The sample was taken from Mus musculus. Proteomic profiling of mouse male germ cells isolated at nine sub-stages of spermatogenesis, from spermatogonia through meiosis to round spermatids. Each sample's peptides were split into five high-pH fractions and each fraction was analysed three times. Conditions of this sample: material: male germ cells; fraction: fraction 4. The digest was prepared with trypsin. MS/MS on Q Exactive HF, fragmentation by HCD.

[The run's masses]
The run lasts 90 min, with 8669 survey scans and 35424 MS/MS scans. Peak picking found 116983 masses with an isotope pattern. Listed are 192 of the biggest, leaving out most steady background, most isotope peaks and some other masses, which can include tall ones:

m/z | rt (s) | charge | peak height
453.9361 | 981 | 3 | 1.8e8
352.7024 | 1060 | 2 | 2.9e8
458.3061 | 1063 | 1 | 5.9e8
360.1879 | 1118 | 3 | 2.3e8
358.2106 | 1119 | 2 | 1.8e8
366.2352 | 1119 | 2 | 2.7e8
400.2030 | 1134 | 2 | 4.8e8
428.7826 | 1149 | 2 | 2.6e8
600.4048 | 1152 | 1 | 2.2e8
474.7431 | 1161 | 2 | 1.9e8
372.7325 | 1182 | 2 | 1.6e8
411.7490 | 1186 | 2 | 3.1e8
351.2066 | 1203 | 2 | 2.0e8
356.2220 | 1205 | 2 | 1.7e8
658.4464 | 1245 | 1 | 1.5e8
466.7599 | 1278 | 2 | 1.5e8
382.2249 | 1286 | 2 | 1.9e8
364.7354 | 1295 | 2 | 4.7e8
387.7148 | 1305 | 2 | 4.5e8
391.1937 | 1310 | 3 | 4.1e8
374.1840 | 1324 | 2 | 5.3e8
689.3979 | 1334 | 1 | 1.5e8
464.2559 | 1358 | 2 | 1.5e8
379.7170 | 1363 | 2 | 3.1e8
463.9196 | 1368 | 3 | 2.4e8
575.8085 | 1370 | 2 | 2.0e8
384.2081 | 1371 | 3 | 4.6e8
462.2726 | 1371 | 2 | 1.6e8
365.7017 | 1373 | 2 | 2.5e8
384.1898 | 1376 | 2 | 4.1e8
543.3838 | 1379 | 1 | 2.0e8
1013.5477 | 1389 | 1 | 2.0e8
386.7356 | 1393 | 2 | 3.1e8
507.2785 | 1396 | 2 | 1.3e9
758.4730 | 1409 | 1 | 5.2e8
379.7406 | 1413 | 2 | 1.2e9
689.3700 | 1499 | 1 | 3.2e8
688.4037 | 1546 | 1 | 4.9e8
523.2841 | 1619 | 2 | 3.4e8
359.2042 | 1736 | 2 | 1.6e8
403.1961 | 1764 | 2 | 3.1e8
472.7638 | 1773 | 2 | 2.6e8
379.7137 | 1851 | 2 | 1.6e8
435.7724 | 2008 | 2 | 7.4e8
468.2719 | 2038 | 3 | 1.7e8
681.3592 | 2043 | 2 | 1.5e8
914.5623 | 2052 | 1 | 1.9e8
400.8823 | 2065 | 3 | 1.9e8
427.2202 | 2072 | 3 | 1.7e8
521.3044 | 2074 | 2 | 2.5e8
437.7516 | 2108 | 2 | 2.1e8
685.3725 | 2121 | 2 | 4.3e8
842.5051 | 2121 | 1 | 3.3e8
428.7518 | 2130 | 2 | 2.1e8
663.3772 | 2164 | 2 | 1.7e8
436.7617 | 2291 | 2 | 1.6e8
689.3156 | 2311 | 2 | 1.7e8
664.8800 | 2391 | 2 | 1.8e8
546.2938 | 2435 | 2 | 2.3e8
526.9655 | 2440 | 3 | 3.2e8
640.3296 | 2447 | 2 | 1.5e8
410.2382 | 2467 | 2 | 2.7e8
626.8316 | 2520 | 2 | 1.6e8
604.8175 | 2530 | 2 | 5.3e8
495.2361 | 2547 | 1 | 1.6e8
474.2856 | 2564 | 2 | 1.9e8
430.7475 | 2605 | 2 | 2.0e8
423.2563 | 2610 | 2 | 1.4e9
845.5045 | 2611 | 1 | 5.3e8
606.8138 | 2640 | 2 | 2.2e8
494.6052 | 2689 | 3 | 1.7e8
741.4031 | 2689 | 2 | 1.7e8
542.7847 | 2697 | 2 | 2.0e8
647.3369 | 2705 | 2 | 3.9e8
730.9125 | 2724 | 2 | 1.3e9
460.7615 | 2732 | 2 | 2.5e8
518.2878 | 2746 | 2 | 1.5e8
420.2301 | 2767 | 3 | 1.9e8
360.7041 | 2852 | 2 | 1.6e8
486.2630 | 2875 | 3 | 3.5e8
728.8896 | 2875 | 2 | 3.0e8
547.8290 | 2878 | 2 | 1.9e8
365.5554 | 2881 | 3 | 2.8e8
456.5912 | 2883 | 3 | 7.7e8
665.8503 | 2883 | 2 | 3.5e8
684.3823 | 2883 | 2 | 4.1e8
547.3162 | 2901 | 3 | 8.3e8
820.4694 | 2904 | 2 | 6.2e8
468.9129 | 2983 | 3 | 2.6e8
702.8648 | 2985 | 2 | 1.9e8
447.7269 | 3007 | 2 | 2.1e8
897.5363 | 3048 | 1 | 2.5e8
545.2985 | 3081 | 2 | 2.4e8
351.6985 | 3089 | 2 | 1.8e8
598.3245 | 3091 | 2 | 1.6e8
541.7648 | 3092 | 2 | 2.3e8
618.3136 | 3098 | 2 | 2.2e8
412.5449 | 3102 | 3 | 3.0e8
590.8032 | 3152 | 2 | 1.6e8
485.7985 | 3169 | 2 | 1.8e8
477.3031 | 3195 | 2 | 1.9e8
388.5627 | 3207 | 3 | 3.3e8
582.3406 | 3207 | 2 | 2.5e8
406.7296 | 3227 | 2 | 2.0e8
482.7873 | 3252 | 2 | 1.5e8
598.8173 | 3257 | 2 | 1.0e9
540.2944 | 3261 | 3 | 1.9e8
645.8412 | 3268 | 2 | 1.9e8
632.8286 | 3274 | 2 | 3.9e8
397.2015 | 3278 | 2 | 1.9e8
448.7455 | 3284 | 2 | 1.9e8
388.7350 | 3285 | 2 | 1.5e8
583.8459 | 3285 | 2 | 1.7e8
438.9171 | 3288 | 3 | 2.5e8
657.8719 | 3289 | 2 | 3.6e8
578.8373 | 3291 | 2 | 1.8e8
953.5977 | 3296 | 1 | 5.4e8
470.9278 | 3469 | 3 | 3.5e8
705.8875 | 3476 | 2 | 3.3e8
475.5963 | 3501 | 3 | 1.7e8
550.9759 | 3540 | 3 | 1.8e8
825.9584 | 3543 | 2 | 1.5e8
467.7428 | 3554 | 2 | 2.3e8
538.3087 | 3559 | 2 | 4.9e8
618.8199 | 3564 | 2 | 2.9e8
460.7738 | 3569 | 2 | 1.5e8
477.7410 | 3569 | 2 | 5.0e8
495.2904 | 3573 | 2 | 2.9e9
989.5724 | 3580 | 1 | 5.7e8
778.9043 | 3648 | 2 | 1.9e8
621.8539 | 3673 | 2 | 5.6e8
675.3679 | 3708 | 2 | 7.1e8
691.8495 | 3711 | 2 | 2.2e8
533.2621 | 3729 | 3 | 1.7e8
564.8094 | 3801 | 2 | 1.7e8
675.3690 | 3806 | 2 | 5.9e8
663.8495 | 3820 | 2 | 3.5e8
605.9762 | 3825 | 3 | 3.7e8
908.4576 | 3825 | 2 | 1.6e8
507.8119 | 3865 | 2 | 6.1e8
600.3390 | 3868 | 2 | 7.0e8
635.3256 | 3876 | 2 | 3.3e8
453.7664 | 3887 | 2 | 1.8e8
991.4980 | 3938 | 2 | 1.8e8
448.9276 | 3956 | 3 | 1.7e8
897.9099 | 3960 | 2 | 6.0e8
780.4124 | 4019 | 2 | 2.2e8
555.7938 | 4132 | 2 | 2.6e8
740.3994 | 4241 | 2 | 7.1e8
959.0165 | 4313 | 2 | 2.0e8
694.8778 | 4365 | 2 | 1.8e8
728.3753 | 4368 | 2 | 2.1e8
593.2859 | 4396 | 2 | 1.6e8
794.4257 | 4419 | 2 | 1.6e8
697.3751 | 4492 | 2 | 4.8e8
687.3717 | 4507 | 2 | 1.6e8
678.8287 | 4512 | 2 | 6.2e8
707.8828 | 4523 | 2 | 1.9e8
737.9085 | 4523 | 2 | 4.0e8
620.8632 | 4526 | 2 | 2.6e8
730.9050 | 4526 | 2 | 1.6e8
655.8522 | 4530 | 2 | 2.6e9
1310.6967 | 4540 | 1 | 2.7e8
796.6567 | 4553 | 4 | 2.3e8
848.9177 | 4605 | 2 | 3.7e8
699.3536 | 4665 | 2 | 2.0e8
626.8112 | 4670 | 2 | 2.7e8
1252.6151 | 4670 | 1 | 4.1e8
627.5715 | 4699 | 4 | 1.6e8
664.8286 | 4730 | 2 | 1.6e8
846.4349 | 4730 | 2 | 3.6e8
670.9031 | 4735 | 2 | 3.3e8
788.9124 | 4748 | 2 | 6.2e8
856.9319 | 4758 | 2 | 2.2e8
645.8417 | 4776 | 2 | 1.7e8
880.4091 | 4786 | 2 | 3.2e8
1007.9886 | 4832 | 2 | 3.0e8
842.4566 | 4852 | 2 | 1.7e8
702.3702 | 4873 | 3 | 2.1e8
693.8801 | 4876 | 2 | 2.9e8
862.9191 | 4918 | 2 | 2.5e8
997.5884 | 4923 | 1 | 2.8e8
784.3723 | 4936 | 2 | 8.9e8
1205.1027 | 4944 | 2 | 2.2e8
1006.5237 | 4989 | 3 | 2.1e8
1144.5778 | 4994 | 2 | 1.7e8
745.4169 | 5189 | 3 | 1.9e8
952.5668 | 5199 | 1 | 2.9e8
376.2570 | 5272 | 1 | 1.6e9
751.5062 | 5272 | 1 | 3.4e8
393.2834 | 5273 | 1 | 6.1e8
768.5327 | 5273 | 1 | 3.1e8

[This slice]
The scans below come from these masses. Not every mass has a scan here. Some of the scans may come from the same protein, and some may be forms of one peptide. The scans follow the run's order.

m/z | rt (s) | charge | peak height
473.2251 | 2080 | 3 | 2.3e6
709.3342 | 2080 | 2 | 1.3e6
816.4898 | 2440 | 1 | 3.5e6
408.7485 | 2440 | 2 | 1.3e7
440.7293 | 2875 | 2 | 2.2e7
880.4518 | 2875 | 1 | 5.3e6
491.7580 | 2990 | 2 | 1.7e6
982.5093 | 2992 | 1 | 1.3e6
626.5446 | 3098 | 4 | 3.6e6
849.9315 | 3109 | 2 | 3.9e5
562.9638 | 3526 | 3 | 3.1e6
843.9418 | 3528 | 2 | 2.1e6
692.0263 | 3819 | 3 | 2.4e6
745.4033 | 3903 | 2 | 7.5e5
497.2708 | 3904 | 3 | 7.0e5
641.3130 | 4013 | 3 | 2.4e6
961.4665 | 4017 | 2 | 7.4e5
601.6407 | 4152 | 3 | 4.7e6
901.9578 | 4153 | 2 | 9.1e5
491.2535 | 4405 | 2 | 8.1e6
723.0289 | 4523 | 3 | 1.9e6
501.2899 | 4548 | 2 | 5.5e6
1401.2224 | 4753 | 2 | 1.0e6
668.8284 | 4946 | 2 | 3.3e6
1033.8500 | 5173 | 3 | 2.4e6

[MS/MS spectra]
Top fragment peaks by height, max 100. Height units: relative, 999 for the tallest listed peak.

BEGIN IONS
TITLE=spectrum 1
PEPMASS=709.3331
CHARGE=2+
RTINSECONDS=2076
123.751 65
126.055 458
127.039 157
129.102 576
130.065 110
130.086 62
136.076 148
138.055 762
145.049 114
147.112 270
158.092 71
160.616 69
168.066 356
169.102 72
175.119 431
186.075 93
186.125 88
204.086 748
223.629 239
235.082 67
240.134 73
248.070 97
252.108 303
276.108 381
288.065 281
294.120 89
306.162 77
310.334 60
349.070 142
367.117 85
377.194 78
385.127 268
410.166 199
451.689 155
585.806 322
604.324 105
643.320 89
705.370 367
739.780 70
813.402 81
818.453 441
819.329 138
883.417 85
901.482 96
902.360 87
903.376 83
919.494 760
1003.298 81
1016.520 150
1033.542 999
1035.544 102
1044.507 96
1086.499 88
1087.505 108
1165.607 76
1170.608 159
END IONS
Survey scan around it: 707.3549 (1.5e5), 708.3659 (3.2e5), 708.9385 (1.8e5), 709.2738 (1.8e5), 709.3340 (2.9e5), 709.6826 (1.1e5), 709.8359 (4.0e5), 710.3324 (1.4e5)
Ranking:
  SC(cam)HNTLTNIAMR (0.99)
Protein: DNA replication licensing factor MCM5 (Mcm5, P49718)
Matched peaks: 158.092 y(1)-NH3+, 175.119 y(1)+, 248.070 b(2)+, 306.162 y(2)+, 367.117 b(3)-H2O+, 377.194 y(3)+, 385.127 b(3)+, 585.806 y(10)++, 604.324 y(5)+, 705.370 y(6)+, 818.453 y(7)+, 901.482 y(8)-H2O+, 919.494 y(8)+, 1016.520 y(9)-NH3+, 1033.542 y(9)+, 1170.608 y(10)+

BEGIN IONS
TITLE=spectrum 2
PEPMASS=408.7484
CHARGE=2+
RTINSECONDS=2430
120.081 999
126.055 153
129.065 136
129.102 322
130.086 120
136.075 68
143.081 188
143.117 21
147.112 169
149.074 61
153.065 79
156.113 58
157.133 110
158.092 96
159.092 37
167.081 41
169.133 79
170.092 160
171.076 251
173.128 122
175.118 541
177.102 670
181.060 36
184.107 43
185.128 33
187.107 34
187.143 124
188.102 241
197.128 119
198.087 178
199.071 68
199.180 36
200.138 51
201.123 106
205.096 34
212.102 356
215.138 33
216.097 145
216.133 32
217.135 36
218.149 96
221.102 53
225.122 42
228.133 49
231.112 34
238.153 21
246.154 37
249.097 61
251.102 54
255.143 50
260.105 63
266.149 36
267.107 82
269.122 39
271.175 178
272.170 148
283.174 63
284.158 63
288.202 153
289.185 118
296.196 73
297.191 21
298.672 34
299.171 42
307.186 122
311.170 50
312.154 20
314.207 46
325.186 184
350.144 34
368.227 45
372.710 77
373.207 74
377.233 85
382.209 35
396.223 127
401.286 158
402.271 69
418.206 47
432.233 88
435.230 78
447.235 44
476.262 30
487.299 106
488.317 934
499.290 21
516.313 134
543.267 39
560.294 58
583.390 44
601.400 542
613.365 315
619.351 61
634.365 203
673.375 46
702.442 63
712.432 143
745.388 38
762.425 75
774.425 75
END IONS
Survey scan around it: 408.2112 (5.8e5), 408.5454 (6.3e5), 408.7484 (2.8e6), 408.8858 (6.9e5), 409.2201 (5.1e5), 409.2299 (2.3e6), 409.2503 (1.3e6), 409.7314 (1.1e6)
Ranking:
  NTLSIIR (0.99)
Protein: Testis-expressed protein 11 (Tex11, Q14AT2)
Matched peaks: 158.092 y(1)-NH3+, 175.118 y(1)+, 188.102 a(2)+, 198.087 b(2)-H2O+, 199.071 b(2)-NH3+, 216.097 b(2)+, 271.175 y(2)-NH3+, 288.202 y(2)+, 296.196 int. LSI-H2O, 311.170 b(3)-H2O+, 312.154 b(3)-NH3+, 314.207 int. LSI, 401.286 y(3)+, 488.317 y(4)+, 583.390 y(5)-H2O+, 601.400 y(5)+, 702.442 y(6)+

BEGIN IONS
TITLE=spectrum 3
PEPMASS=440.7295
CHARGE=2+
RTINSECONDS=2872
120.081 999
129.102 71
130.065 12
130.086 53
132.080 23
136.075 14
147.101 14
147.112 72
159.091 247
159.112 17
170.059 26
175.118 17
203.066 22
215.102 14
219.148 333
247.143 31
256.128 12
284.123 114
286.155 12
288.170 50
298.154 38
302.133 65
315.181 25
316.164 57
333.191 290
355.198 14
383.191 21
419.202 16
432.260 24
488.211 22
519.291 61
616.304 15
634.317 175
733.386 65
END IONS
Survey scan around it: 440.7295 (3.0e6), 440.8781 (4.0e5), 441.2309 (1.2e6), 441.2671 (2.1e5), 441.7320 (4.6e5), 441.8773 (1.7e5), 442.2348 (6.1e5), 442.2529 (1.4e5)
Ranking:
  FVDSVWK (0.99)
Protein: Testis-expressed protein 11 (Tex11, Q14AT2)
Matched peaks: 120.081 F immonium, 129.102 y(1)-H2O+, 130.086 y(1)-NH3+, 147.112 y(1)+, 159.091 W immonium, 203.066 int. DS, 215.102 int. VD, 219.148 a(2)+, 247.143 b(2)+, 284.123 int. VDS-H2O, 286.155 int. VW, 302.133 int. VDS, 315.181 y(2)-H2O+, 316.164 y(2)-NH3+, 333.191 y(2)+, 432.260 y(3)+, 488.211 int. DSVW, 519.291 y(4)+, 616.304 y(5)-H2O+, 634.317 y(5)+, 733.386 y(6)+

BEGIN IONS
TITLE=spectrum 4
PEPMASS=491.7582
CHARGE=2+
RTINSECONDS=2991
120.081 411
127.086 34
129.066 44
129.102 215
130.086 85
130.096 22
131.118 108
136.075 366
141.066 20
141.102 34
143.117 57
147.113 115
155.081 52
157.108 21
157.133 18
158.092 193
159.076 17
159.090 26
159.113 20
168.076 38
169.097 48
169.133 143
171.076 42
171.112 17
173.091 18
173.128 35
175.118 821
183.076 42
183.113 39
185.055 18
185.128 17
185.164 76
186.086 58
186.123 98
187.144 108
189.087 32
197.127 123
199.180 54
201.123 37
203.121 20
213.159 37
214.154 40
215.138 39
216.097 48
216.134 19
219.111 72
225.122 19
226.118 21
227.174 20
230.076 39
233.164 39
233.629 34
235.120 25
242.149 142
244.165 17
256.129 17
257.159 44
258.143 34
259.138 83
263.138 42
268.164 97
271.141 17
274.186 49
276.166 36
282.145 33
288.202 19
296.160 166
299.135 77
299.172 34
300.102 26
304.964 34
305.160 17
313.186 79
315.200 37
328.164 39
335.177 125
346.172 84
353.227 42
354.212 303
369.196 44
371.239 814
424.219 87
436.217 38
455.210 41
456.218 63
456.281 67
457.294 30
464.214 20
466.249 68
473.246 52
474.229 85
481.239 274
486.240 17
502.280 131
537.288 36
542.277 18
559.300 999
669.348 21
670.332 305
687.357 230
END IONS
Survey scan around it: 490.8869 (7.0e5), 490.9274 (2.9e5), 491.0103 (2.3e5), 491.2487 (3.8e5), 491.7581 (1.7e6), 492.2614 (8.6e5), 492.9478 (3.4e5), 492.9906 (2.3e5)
Ranking:
  (pyro)-QALQGMPVR (0.99)
Protein: Metastasis-associated protein MTA3 (Mta3, Q924K8)
Matched peaks: 155.081 a(2)+, 157.108 y(1)-H2O+, 157.133 int. AL-CO, 158.092 y(1)-NH3+, 169.133 int. PV-CO, 175.118 y(1)+, 183.076 b(2)+, 185.128 int. AL, 186.086 int. QG, 197.127 int. PV, 214.154 int. LQ-CO, 242.149 int. LQ, 257.159 y(2)-NH3+, 268.164 a(3)+, 274.186 y(2)+, 296.160 b(3)+, 299.172 int. LQG, 313.186 int. ALQ, 353.227 y(3)-H2O+, 354.212 y(3)-NH3+, 371.239 y(3)+, 424.219 b(4)+, 464.214 b(5)-NH3+, 481.239 b(5)+, 502.280 y(4)+, 542.277 y(5)-NH3+, 559.300 y(5)+, 670.332 y(6)-NH3+, 687.357 y(6)+

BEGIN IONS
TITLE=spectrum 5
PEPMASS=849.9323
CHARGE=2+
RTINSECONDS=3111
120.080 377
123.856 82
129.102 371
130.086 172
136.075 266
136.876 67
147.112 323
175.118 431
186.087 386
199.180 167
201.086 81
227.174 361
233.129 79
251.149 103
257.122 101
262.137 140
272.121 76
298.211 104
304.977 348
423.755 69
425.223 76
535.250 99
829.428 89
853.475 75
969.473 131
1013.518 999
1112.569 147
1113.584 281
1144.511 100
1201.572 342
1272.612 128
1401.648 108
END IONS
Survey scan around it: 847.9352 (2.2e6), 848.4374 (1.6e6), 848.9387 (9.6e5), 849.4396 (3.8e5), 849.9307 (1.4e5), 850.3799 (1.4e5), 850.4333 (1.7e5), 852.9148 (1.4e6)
Ranking:
  LLAEAGMPSPEWNKR (0.99)
Protein: Pseudouridylate synthase TRUB1 (Trub1, Q8C0D0)
Matched peaks: 175.118 y(1)+, 199.180 a(2)+, 201.086 int. AE, 227.174 b(2)+, 272.121 int. AEA, 298.211 b(3)+, 829.428 y(6)+, 1013.518 y(8)+, 1201.572 y(10)+, 1272.612 y(11)+, 1401.648 y(12)+

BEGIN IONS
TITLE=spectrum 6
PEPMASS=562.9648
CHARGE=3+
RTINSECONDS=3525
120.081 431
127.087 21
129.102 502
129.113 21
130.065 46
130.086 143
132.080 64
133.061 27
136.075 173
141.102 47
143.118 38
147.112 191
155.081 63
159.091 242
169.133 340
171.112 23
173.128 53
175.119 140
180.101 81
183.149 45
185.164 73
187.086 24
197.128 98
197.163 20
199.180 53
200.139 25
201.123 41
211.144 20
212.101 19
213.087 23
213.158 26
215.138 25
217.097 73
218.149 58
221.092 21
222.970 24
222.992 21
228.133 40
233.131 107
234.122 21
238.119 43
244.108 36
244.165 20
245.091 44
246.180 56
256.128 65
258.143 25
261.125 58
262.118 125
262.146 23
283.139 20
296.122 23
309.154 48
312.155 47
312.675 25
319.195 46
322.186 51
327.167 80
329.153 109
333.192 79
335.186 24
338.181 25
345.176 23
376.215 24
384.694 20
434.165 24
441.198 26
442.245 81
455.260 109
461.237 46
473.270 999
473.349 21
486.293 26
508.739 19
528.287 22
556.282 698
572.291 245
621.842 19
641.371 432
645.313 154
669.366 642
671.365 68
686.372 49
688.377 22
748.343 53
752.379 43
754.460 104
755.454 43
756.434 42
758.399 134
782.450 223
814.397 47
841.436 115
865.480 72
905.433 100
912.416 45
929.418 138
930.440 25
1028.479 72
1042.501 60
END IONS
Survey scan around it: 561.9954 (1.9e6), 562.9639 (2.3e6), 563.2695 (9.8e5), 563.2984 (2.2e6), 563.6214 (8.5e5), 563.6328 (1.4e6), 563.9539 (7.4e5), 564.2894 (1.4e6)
Ranking:
  RGDINLLM(ox)LGDPGTAK (0.99)
Protein: DNA replication licensing factor MCM5 (Mcm5, P49718)
Matched peaks: 127.087 int. PG-CO, 129.102 y(1)-H2O+, 129.113 a(1)+, 130.086 y(1)-NH3+, 143.118 int. LG-CO, 147.112 y(1)+, 155.081 int. PG, 171.112 int. LG, 180.101 y(4)-NH3++, 200.139 y(2)-H2O+, 201.123 y(2)-NH3+, 213.087 int. DP, 218.149 y(2)+, 228.133 y(5)-H2O++, 233.131 int. LM(ox)-CO, 238.119 int. PGT-H2O, 256.128 int. PGT, 261.125 int. LM(ox), 319.195 y(3)+, 327.167 int. PGTA, 329.153 b(3)+, 335.186 b(6)++, 376.215 y(4)+, 442.245 b(4)+, 455.260 y(5)-H2O+, 473.270 y(5)+, 528.287 a(5)+, 556.282 b(5)+, 641.371 a(6)+, 645.313 y(7)+, 669.366 b(6)+, 671.365 y(13)-NH3++, 758.399 y(8)+, 782.450 b(7)+, 841.436 y(9)-CH4SO+, 905.433 y(9)+

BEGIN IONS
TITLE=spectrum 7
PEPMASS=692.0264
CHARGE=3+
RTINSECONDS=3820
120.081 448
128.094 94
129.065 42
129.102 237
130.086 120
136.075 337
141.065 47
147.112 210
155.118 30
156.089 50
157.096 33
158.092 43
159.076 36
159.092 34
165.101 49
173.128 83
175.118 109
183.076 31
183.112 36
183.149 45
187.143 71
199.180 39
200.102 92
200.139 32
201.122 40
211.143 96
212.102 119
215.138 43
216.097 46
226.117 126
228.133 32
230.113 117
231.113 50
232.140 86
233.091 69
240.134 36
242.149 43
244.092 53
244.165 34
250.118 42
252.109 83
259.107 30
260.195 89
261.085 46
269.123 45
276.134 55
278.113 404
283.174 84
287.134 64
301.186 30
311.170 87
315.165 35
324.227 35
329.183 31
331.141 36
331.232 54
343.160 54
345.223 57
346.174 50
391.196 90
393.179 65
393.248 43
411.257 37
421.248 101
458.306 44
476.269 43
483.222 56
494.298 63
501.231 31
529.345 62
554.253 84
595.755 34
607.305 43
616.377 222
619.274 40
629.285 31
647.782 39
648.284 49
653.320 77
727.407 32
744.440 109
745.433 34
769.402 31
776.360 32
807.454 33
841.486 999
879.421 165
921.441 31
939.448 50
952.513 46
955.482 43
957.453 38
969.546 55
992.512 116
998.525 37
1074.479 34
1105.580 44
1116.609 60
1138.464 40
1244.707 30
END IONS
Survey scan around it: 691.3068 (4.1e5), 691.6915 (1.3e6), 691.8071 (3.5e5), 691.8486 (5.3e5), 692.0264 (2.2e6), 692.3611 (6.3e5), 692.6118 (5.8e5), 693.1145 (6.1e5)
Ranking:
  AGTVN(deam)GAVGTQFQPQSALLGR selected as M+1 (0.90)
Protein: Metastasis-associated protein MTA3 (Mta3, Q924K8)
Matched peaks: 120.081 F immonium, 129.065 b(2)+, 129.102 int. VG-CO, 141.065 int. GT-H2O, 157.096 int. VG, 158.092 y(1)-NH3+, 159.076 int. GT, 173.128 int. TV-CO, 175.118 y(1)+, 183.112 int. TV-H2O, 201.122 int. TV, 212.102 b(3)-H2O+, 216.097 int. QS, 226.117 int. QP, 228.133 int. GAV, 230.113 b(3)+, 232.140 y(2)+, 244.092 int. N(deam)GA, 269.123 int. GTQ-H2O, 276.134 int. QF, 287.134 int. GTQ, 301.186 a(4)+, 311.170 b(4)-H2O+, 329.183 b(4)+, 343.160 int. VN(deam)GA, 345.223 y(3)+, 421.248 y(8)++, 458.306 y(4)+, 476.269 y(9)-H2O++, 483.222 b(6)-H2O+, 501.231 b(6)+, 529.345 y(5)+, 554.253 b(7)-H2O+, 616.377 y(6)+, 653.320 b(8)-H2O+, 727.407 y(7)-NH3+, 744.440 y(7)+, 841.486 y(8)+, 939.448 b(11)-H2O+, 952.513 y(9)-NH3+, 957.453 b(11)+, 969.546 y(9)+, 992.512 y(20)-H2O++, 1116.609 y(10)+

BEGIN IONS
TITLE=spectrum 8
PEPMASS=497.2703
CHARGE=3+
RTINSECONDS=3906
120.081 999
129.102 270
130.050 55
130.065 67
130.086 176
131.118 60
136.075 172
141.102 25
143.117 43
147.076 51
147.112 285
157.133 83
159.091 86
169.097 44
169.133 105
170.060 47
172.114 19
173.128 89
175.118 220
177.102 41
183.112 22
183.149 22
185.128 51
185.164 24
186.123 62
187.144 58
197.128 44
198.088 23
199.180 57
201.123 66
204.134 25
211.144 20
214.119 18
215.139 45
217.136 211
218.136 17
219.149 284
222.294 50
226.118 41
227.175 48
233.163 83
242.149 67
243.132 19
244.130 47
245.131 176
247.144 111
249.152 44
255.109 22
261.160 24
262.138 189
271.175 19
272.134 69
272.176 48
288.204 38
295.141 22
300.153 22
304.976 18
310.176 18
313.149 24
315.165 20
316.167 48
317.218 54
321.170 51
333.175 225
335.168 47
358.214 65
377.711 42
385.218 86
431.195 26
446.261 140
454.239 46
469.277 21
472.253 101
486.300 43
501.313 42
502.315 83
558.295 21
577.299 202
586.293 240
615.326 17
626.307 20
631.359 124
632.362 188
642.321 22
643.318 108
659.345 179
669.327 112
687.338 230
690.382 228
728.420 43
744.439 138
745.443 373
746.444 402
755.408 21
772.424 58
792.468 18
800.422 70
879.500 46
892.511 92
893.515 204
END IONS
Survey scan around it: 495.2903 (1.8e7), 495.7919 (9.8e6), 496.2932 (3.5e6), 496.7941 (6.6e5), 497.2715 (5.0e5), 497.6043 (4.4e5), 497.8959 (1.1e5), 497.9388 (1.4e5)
Ranking:
  RDISNTLIMLADK (0.99)
Protein: Metastasis-associated protein MTA3 (Mta3, Q924K8)
Matched peaks: 129.102 y(1)-H2O+, 130.086 y(1)-NH3+, 147.112 y(1)+, 244.130 y(2)-H2O+, 255.109 b(2)-NH3+, 262.138 y(2)+, 272.134 b(2)+, 300.153 int. LAD, 315.165 y(3)-H2O+, 316.167 int. MLA, 333.175 y(3)+, 335.168 b(6)-H2O++, 358.214 int. LIM, 385.218 b(3)+, 431.195 int. MLAD, 446.261 y(4)+, 454.239 b(4)-H2O+, 472.253 b(4)+, 558.295 a(5)+, 577.299 y(5)+, 586.293 b(5)+, 659.345 a(6)+, 669.327 b(6)-H2O+, 687.338 b(6)+, 690.382 y(6)+, 772.424 a(7)+, 800.422 b(7)+

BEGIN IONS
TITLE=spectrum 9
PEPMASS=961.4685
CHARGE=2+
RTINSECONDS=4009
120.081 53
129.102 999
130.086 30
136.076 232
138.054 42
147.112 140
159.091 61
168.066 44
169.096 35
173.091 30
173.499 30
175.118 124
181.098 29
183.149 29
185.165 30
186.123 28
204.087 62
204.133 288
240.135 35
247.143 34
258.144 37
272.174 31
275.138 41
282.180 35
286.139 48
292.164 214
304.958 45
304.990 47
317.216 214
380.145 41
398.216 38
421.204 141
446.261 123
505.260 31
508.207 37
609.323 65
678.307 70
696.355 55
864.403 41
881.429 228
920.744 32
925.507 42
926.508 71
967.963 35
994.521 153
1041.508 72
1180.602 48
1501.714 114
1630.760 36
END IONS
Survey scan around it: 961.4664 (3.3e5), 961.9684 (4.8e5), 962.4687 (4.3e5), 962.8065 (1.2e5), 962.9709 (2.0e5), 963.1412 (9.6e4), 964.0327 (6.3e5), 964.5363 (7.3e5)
Ranking:
  YKESSFWLGQSYEIGK (0.99)
Protein: Testis-expressed protein 11 (Tex11, Q14AT2)
Matched peaks: 120.081 F immonium, 129.102 y(1)-H2O+, 130.086 y(1)-NH3+, 136.076 Y immonium, 147.112 y(1)+, 159.091 W immonium, 186.123 y(2)-H2O+, 204.133 y(2)+, 240.135 int. KE-H2O, 258.144 int. KE, 275.138 b(2)-NH3+, 292.164 b(2)+, 317.216 y(3)+, 380.145 int. SYE, 421.204 b(3)+, 446.261 y(4)+, 609.323 y(5)+, 696.355 y(6)+, 864.403 y(8)-NH3+, 881.429 y(8)+, 994.521 y(9)+, 1041.508 b(8)+, 1180.602 y(10)+, 1501.714 y(13)+, 1630.760 y(14)+

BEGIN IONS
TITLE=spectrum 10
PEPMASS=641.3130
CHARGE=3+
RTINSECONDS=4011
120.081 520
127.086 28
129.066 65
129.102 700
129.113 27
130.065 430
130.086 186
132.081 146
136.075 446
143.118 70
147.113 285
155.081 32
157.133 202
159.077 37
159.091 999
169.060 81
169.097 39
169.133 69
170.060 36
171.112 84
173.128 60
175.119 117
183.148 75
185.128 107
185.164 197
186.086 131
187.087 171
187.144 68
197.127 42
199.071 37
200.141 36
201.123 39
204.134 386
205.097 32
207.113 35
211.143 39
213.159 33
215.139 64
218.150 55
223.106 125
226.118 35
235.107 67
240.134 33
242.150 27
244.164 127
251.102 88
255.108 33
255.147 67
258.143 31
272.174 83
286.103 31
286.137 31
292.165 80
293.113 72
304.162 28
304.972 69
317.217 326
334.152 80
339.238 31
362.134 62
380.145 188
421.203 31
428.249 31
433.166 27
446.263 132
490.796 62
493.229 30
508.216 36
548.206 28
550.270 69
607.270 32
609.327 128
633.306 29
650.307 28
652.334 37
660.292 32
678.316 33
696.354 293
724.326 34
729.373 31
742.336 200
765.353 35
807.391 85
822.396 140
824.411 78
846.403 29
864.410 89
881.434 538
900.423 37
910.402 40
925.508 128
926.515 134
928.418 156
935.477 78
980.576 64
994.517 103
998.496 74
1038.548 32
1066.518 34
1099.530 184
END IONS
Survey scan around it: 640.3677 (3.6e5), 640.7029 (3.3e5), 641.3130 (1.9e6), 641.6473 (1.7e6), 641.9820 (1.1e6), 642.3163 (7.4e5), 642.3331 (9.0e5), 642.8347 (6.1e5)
Same neutral mass as scan 9, in a different charge state and at about the same time. The peaks in common include scan 9's y(1)+, y(2)+, y(3)+, y(4)+, y(5)+, y(6)+, y(8)+ and y(9)+.
Ranking:
  YKESSFWLGQSYEIGK (0.99)
Protein: Testis-expressed protein 11 (Tex11, Q14AT2)
Matched peaks: 120.081 F immonium, 129.102 y(1)-H2O+, 130.086 y(1)-NH3+, 136.075 Y immonium, 143.118 int. LG-CO, 147.113 y(1)+, 159.091 W immonium, 171.112 int. LG, 186.086 int. GQ, 204.134 y(2)+, 207.113 int. SF-CO, 223.106 int. SY-CO, 235.107 int. SF, 240.134 int. KE-H2O, 251.102 int. SY, 258.143 int. KE, 292.165 b(2)+, 293.113 int. YE, 317.217 y(3)+, 334.152 int. FW, 362.134 int. SYE-H2O, 380.145 int. SYE, 421.203 b(3)+, 428.249 y(4)-H2O+, 446.263 y(4)+, 493.229 int. SYEI, 508.216 int. SSFW, 609.327 y(5)+, 696.354 y(6)+, 724.326 b(6)-H2O+, 742.336 b(6)+, 807.391 y(7)-NH3+, 824.411 y(7)+, 864.410 y(8)-NH3+, 881.434 y(8)+, 900.423 a(7)+, 910.402 b(7)-H2O+, 928.418 b(7)+, 994.517 y(9)+

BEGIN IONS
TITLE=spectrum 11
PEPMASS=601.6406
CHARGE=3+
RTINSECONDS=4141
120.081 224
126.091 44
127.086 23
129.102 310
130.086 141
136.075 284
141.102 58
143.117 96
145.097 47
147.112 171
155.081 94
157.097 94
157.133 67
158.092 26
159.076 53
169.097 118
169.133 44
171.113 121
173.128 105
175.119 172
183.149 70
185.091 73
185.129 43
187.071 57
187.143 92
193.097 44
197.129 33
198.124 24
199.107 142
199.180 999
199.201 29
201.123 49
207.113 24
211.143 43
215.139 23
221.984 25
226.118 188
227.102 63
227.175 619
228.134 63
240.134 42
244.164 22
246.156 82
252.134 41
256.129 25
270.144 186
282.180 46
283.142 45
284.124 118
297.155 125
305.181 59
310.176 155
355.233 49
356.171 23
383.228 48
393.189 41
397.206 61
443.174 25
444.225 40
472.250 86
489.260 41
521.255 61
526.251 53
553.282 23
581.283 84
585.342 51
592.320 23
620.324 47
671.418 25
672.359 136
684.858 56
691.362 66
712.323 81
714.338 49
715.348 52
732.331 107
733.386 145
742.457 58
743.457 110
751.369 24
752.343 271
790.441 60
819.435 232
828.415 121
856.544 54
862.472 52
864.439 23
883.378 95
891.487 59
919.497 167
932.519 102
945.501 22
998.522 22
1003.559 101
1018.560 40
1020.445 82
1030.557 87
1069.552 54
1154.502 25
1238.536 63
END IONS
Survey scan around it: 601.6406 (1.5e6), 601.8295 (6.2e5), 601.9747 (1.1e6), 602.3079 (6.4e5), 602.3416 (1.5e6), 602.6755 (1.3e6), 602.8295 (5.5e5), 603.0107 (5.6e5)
Ranking:
  IILPQAFHMPESEYK (0.99)
Protein: Testis-expressed protein 11 (Tex11, Q14AT2)
Matched peaks: 120.081 F immonium, 129.102 y(1)-H2O+, 130.086 y(1)-NH3+, 136.075 Y immonium, 147.112 y(1)+, 199.180 a(2)+, 227.175 b(2)+, 297.155 int. PQA, 310.176 y(2)+, 356.171 int. AFH, 443.174 int. PESE, 444.225 int. PQAF, 526.251 y(4)+, 581.283 int. PQAFH, 712.323 int. PQAFHM, 732.331 y(12)++, 752.343 y(6)+, 883.378 y(7)+, 1020.445 y(8)+, 1238.536 y(10)+

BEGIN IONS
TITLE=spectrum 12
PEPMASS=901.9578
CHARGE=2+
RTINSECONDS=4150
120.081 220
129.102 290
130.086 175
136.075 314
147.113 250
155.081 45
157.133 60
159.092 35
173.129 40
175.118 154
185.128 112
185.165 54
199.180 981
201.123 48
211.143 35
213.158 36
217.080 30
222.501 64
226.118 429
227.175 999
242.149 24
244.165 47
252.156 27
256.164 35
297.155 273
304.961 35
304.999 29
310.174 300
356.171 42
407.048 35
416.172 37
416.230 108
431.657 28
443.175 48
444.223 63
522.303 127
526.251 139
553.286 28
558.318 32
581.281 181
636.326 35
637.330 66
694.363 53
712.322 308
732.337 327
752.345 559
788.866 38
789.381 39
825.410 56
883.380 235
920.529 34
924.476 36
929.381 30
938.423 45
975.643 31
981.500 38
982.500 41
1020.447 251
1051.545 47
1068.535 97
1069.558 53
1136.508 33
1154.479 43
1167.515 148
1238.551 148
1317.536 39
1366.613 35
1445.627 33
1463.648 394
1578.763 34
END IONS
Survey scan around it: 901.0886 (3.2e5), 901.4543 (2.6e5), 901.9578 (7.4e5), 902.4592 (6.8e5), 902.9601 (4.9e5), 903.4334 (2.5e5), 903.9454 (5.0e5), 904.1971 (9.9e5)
The same neutral mass as scan 11, at another charge and at about the same time. Recurring here: that scan's y(1)+, y(2)+, y(4)+, y(6)+, y(7)+, y(8)+, y(10)+ and y(12)++.
Ranking:
  IILPQAFHMPESEYK (0.99)
Protein: Testis-expressed protein 11 (Tex11, Q14AT2)
Matched peaks: 120.081 F immonium, 129.102 y(1)-H2O+, 130.086 y(1)-NH3+, 136.075 Y immonium, 147.113 y(1)+, 199.180 a(2)+, 211.143 int. LP, 217.080 int. ES, 226.118 int. PQ, 227.175 b(2)+, 297.155 int. PQA, 310.174 y(2)+, 356.171 int. AFH, 416.172 int. FHM, 443.175 int. PESE, 444.223 int. PQAF, 526.251 y(4)+, 581.281 int. PQAFH, 712.322 int. PQAFHM, 732.337 y(12)++, 752.345 y(6)+, 788.866 y(13)++, 883.380 y(7)+, 920.529 b(8)+, 1020.447 y(8)+, 1167.515 y(9)+, 1238.551 y(10)+, 1366.613 y(11)+, 1445.627 y(12)-H2O+, 1463.648 y(12)+

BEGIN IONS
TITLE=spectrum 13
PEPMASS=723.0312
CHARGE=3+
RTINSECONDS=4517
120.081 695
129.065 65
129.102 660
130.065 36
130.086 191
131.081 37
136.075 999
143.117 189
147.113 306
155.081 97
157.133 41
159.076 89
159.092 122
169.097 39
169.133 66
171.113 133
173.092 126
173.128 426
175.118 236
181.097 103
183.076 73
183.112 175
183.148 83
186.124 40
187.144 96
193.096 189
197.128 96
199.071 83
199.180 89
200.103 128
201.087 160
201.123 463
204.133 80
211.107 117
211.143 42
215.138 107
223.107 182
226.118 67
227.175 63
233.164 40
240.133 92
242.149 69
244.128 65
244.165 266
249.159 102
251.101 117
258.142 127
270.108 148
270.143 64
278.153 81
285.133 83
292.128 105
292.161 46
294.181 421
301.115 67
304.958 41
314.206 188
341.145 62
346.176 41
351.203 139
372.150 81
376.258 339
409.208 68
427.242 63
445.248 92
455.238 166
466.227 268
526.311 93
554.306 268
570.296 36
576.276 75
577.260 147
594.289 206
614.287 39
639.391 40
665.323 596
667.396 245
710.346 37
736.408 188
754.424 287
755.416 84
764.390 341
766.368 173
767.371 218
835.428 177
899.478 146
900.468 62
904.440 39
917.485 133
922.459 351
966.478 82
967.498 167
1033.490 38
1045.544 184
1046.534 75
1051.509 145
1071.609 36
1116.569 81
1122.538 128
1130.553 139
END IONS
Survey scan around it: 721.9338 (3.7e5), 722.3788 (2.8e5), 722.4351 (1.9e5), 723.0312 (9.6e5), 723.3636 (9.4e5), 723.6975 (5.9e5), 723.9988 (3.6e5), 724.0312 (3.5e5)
Ranking:
  GIFHVLSYQAESAVAQGDFK (0.99)
Protein: Testis-expressed protein 11 (Tex11, Q14AT2)
Matched peaks: 120.081 F immonium, 129.102 y(1)-H2O+, 130.086 y(1)-NH3+, 131.081 int. SA-CO, 136.075 Y immonium, 143.117 a(2)+, 147.113 y(1)+, 159.076 int. SA, 171.113 b(2)+, 173.092 int. AE-CO, 173.128 int. LS-CO, 183.076 int. AE-H2O, 183.112 int. LS-H2O, 200.103 int. QA, 201.087 int. AE, 201.123 int. LS, 223.107 int. SY-CO, 240.133 int. SAV-H2O, 242.149 int. AVA, 251.101 int. SY, 258.142 int. SAV, 285.133 int. FH, 292.128 int. YQ, 294.181 y(2)+, 301.115 int. QGD, 372.150 int. AQGD, 409.208 y(3)+, 427.242 a(4)+, 455.238 b(4)+, 466.227 y(4)+, 526.311 a(5)+, 554.306 b(5)+, 576.276 y(5)-H2O+, 577.260 y(5)-NH3+, 594.289 y(5)+, 639.391 a(6)+, 665.323 y(6)+, 667.396 b(6)+, 736.408 b(7)-H2O+, 754.424 b(7)+, 764.390 y(7)+, 835.428 y(8)+, 899.478 b(8)-H2O+, 904.440 y(9)-H2O+, 917.485 b(8)+, 922.459 y(9)+, 1033.490 y(10)-H2O+, 1045.544 b(9)+, 1046.534 y(19)-H2O++, 1051.509 y(10)+, 1116.569 b(10)+, 1122.538 y(11)+

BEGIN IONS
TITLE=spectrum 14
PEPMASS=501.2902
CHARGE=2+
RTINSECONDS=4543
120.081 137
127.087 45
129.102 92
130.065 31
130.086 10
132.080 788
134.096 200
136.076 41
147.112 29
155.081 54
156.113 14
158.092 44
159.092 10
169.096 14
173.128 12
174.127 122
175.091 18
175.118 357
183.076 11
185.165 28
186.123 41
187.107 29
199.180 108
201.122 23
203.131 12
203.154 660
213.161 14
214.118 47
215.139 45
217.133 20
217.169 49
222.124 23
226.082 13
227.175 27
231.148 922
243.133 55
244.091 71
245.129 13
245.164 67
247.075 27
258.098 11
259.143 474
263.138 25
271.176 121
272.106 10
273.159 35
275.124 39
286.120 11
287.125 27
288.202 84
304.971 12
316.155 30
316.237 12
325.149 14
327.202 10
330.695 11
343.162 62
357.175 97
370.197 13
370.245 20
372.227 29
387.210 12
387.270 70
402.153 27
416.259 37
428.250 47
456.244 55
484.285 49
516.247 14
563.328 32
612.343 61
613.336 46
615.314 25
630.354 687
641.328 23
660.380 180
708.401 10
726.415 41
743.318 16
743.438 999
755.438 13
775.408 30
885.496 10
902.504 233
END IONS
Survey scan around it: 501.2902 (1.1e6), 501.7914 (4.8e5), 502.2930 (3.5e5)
Ranking:
  LLDLC(cam)VIR (0.60)
  anything else (0.40)
Protein: SURP motif domain-containing protein (Cherp, Q9CYM4), if the peptide is right
Matched peaks: 158.092 y(1)-NH3+, 175.118 y(1)+, 199.180 a(2)+, 227.175 b(2)+, 271.176 y(2)-NH3+, 288.202 y(2)+, 330.695 y(5)++, 370.245 y(3)-NH3+, 387.270 y(3)+, 615.314 b(5)+, 660.380 y(5)+, 775.408 y(6)+

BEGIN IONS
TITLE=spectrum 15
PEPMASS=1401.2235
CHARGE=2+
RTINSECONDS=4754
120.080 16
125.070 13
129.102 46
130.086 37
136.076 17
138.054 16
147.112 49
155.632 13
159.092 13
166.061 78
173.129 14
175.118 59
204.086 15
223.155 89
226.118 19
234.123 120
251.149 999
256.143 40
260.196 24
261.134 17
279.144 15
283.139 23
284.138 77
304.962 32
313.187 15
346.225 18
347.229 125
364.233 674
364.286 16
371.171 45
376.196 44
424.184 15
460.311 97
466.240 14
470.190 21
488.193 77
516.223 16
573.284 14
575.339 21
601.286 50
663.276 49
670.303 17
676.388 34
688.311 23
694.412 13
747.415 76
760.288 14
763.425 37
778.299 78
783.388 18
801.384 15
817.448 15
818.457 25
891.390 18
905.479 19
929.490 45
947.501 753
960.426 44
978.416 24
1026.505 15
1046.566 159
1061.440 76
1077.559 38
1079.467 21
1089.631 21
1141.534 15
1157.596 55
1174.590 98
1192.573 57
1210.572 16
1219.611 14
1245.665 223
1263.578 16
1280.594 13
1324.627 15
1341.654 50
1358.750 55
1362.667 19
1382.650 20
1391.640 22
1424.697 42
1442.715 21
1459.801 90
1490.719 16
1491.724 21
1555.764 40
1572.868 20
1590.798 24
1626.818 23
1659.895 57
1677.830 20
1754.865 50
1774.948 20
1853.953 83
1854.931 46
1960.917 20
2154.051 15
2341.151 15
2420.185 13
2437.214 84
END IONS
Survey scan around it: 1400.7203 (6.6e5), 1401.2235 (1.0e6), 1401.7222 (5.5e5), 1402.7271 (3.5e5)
Ranking:
  LHIPWSYEDSLTIAQVPSSTDISLK selected as M+1 (0.99)
Protein: GPI inositol-deacylase (Pgap1, Q3UUQ7)
Matched peaks: 129.102 y(1)-H2O+, 130.086 y(1)-NH3+, 136.076 Y immonium, 147.112 y(1)+, 159.092 W immonium, 223.155 a(2)+, 251.149 b(2)+, 256.143 int. PW-CO, 260.196 y(2)+, 284.138 int. PW, 313.187 int. IAQ, 346.225 b(3)-H2O+, 347.229 y(3)+, 364.233 b(3)+, 371.171 int. PWS, 460.311 y(4)+, 575.339 y(5)+, 601.286 int. PSSTDI, 663.276 int. PWSYE, 676.388 y(6)+, 763.425 y(7)+, 778.299 int. PWSYED, 929.490 y(9)-H2O+, 947.501 y(9)+, 1026.505 b(8)+, 1046.566 y(10)+, 1077.559 y(20)++, 1141.534 b(9)+, 1157.596 y(11)-NH3+, 1210.572 b(10)-H2O+, 1245.665 y(12)+, 1341.654 b(11)+, 1358.750 y(13)+, 1424.697 b(12)-H2O+, 1442.715 b(12)+, 1459.801 y(14)+, 1555.764 b(13)+, 1572.868 y(15)+, 1626.818 b(14)+, 1659.895 y(16)+, 1754.865 b(15)+, 1774.948 y(17)+, 1853.953 b(16)+, 2154.051 y(20)+, 2341.151 b(21)+, 2420.185 y(22)-NH3+, 2437.214 y(22)+

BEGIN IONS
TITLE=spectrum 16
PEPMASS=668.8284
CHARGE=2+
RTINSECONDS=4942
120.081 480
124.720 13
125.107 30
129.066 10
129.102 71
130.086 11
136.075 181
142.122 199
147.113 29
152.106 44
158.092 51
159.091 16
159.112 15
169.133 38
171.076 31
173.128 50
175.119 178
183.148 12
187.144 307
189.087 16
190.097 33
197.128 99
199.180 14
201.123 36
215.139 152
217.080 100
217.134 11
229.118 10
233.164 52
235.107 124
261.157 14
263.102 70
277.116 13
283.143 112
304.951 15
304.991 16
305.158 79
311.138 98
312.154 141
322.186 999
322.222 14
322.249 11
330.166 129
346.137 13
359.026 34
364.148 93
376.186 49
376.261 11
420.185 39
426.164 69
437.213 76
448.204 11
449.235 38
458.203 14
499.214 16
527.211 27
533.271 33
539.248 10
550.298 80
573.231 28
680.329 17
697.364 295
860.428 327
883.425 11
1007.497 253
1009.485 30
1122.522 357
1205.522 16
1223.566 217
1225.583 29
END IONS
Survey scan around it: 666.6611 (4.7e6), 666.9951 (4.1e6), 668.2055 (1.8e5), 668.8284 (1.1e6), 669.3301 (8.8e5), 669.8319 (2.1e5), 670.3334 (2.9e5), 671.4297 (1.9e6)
Ranking:
  ITDFYFLDFR (0.99)
Protein: Testis-expressed protein 11 (Tex11, Q14AT2)
Matched peaks: 120.081 F immonium, 136.075 Y immonium, 158.092 y(1)-NH3+, 175.119 y(1)+, 187.144 a(2)+, 189.087 int. TD-CO, 197.128 b(2)-H2O+, 201.123 int. LD-CO, 215.139 b(2)+, 217.080 int. TD, 229.118 int. LD, 233.164 int. FL-CO, 235.107 int. DF-CO, 261.157 int. FL, 263.102 int. DF, 283.143 int. FY-CO, 305.158 y(2)-NH3+, 311.138 int. FY, 312.154 b(3)-H2O+, 322.186 y(2)+, 330.166 b(3)+, 346.137 int. TDF-H2O, 364.148 int. TDF, 376.186 int. FLD, 420.185 y(3)-NH3+, 426.164 int. DFY, 437.213 y(3)+, 458.203 int. FYF, 527.211 int. TDFY, 533.271 y(4)-NH3+, 539.248 int. YFLD, 550.298 y(4)+, 573.231 int. DFYF, 697.364 y(5)+, 860.428 y(6)+, 1007.497 y(7)+, 1122.522 y(8)+, 1223.566 y(9)+

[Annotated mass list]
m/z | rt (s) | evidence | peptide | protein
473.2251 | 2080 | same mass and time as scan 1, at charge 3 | SC(cam)HNTLTNIAMR | Mcm5
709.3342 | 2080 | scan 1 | SC(cam)HNTLTNIAMR | Mcm5
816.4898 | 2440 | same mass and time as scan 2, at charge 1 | NTLSIIR | Tex11
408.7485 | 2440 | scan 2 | NTLSIIR | Tex11
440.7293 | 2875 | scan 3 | FVDSVWK | Tex11
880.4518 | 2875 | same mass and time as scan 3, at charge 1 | FVDSVWK | Tex11
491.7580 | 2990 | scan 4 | (pyro)-QALQGMPVR | Mta3
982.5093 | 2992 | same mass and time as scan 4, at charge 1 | (pyro)-QALQGMPVR | Mta3
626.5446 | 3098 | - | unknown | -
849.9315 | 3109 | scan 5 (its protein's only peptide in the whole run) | LLAEAGMPSPEWNKR | Trub1 (rests on one peptide)
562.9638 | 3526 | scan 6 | RGDINLLM(ox)LGDPGTAK | Mcm5
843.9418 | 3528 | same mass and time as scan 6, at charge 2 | RGDINLLM(ox)LGDPGTAK | Mcm5
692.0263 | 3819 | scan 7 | AGTVN(deam)GAVGTQFQPQSALLGR selected as M+1 | Mta3
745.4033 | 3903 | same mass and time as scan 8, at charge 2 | RDISNTLIMLADK | Mta3
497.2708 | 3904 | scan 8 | RDISNTLIMLADK | Mta3
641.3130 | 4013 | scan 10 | YKESSFWLGQSYEIGK | Tex11
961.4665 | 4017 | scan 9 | YKESSFWLGQSYEIGK | Tex11
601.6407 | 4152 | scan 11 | IILPQAFHMPESEYK | Tex11
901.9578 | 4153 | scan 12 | IILPQAFHMPESEYK | Tex11
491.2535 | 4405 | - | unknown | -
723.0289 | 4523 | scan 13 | GIFHVLSYQAESAVAQGDFK | Tex11
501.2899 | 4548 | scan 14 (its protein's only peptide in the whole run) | LLDLC(cam)VIR (uncertain) | Cherp, if the peptide is right (rests on one peptide)
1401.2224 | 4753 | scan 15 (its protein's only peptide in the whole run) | LHIPWSYEDSLTIAQVPSSTDISLK selected as M+1 | Pgap1 (rests on one peptide)
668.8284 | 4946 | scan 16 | ITDFYFLDFR | Tex11
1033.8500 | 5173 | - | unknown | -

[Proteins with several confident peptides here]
- Scans 1 and 6: 2 peptides of DNA replication licensing factor MCM5 (Mcm5, P49718). These scans cover residues 174-185 and 372-387 of its 734 residues.
- Scans 2, 3, 9, 10, 11, 12, 13 and 16: 6 peptides of Testis-expressed protein 11 (Tex11, Q14AT2). These scans cover residues 4-13, 165-184, 224-239, 571-585, 745-751 and 833-839 of its 947 residues.
- Scans 4, 7 and 8: 3 peptides of Metastasis-associated protein MTA3 (Mta3, Q924K8). These scans cover residues 49-61, 355-375 and 442-450 of its 591 residues.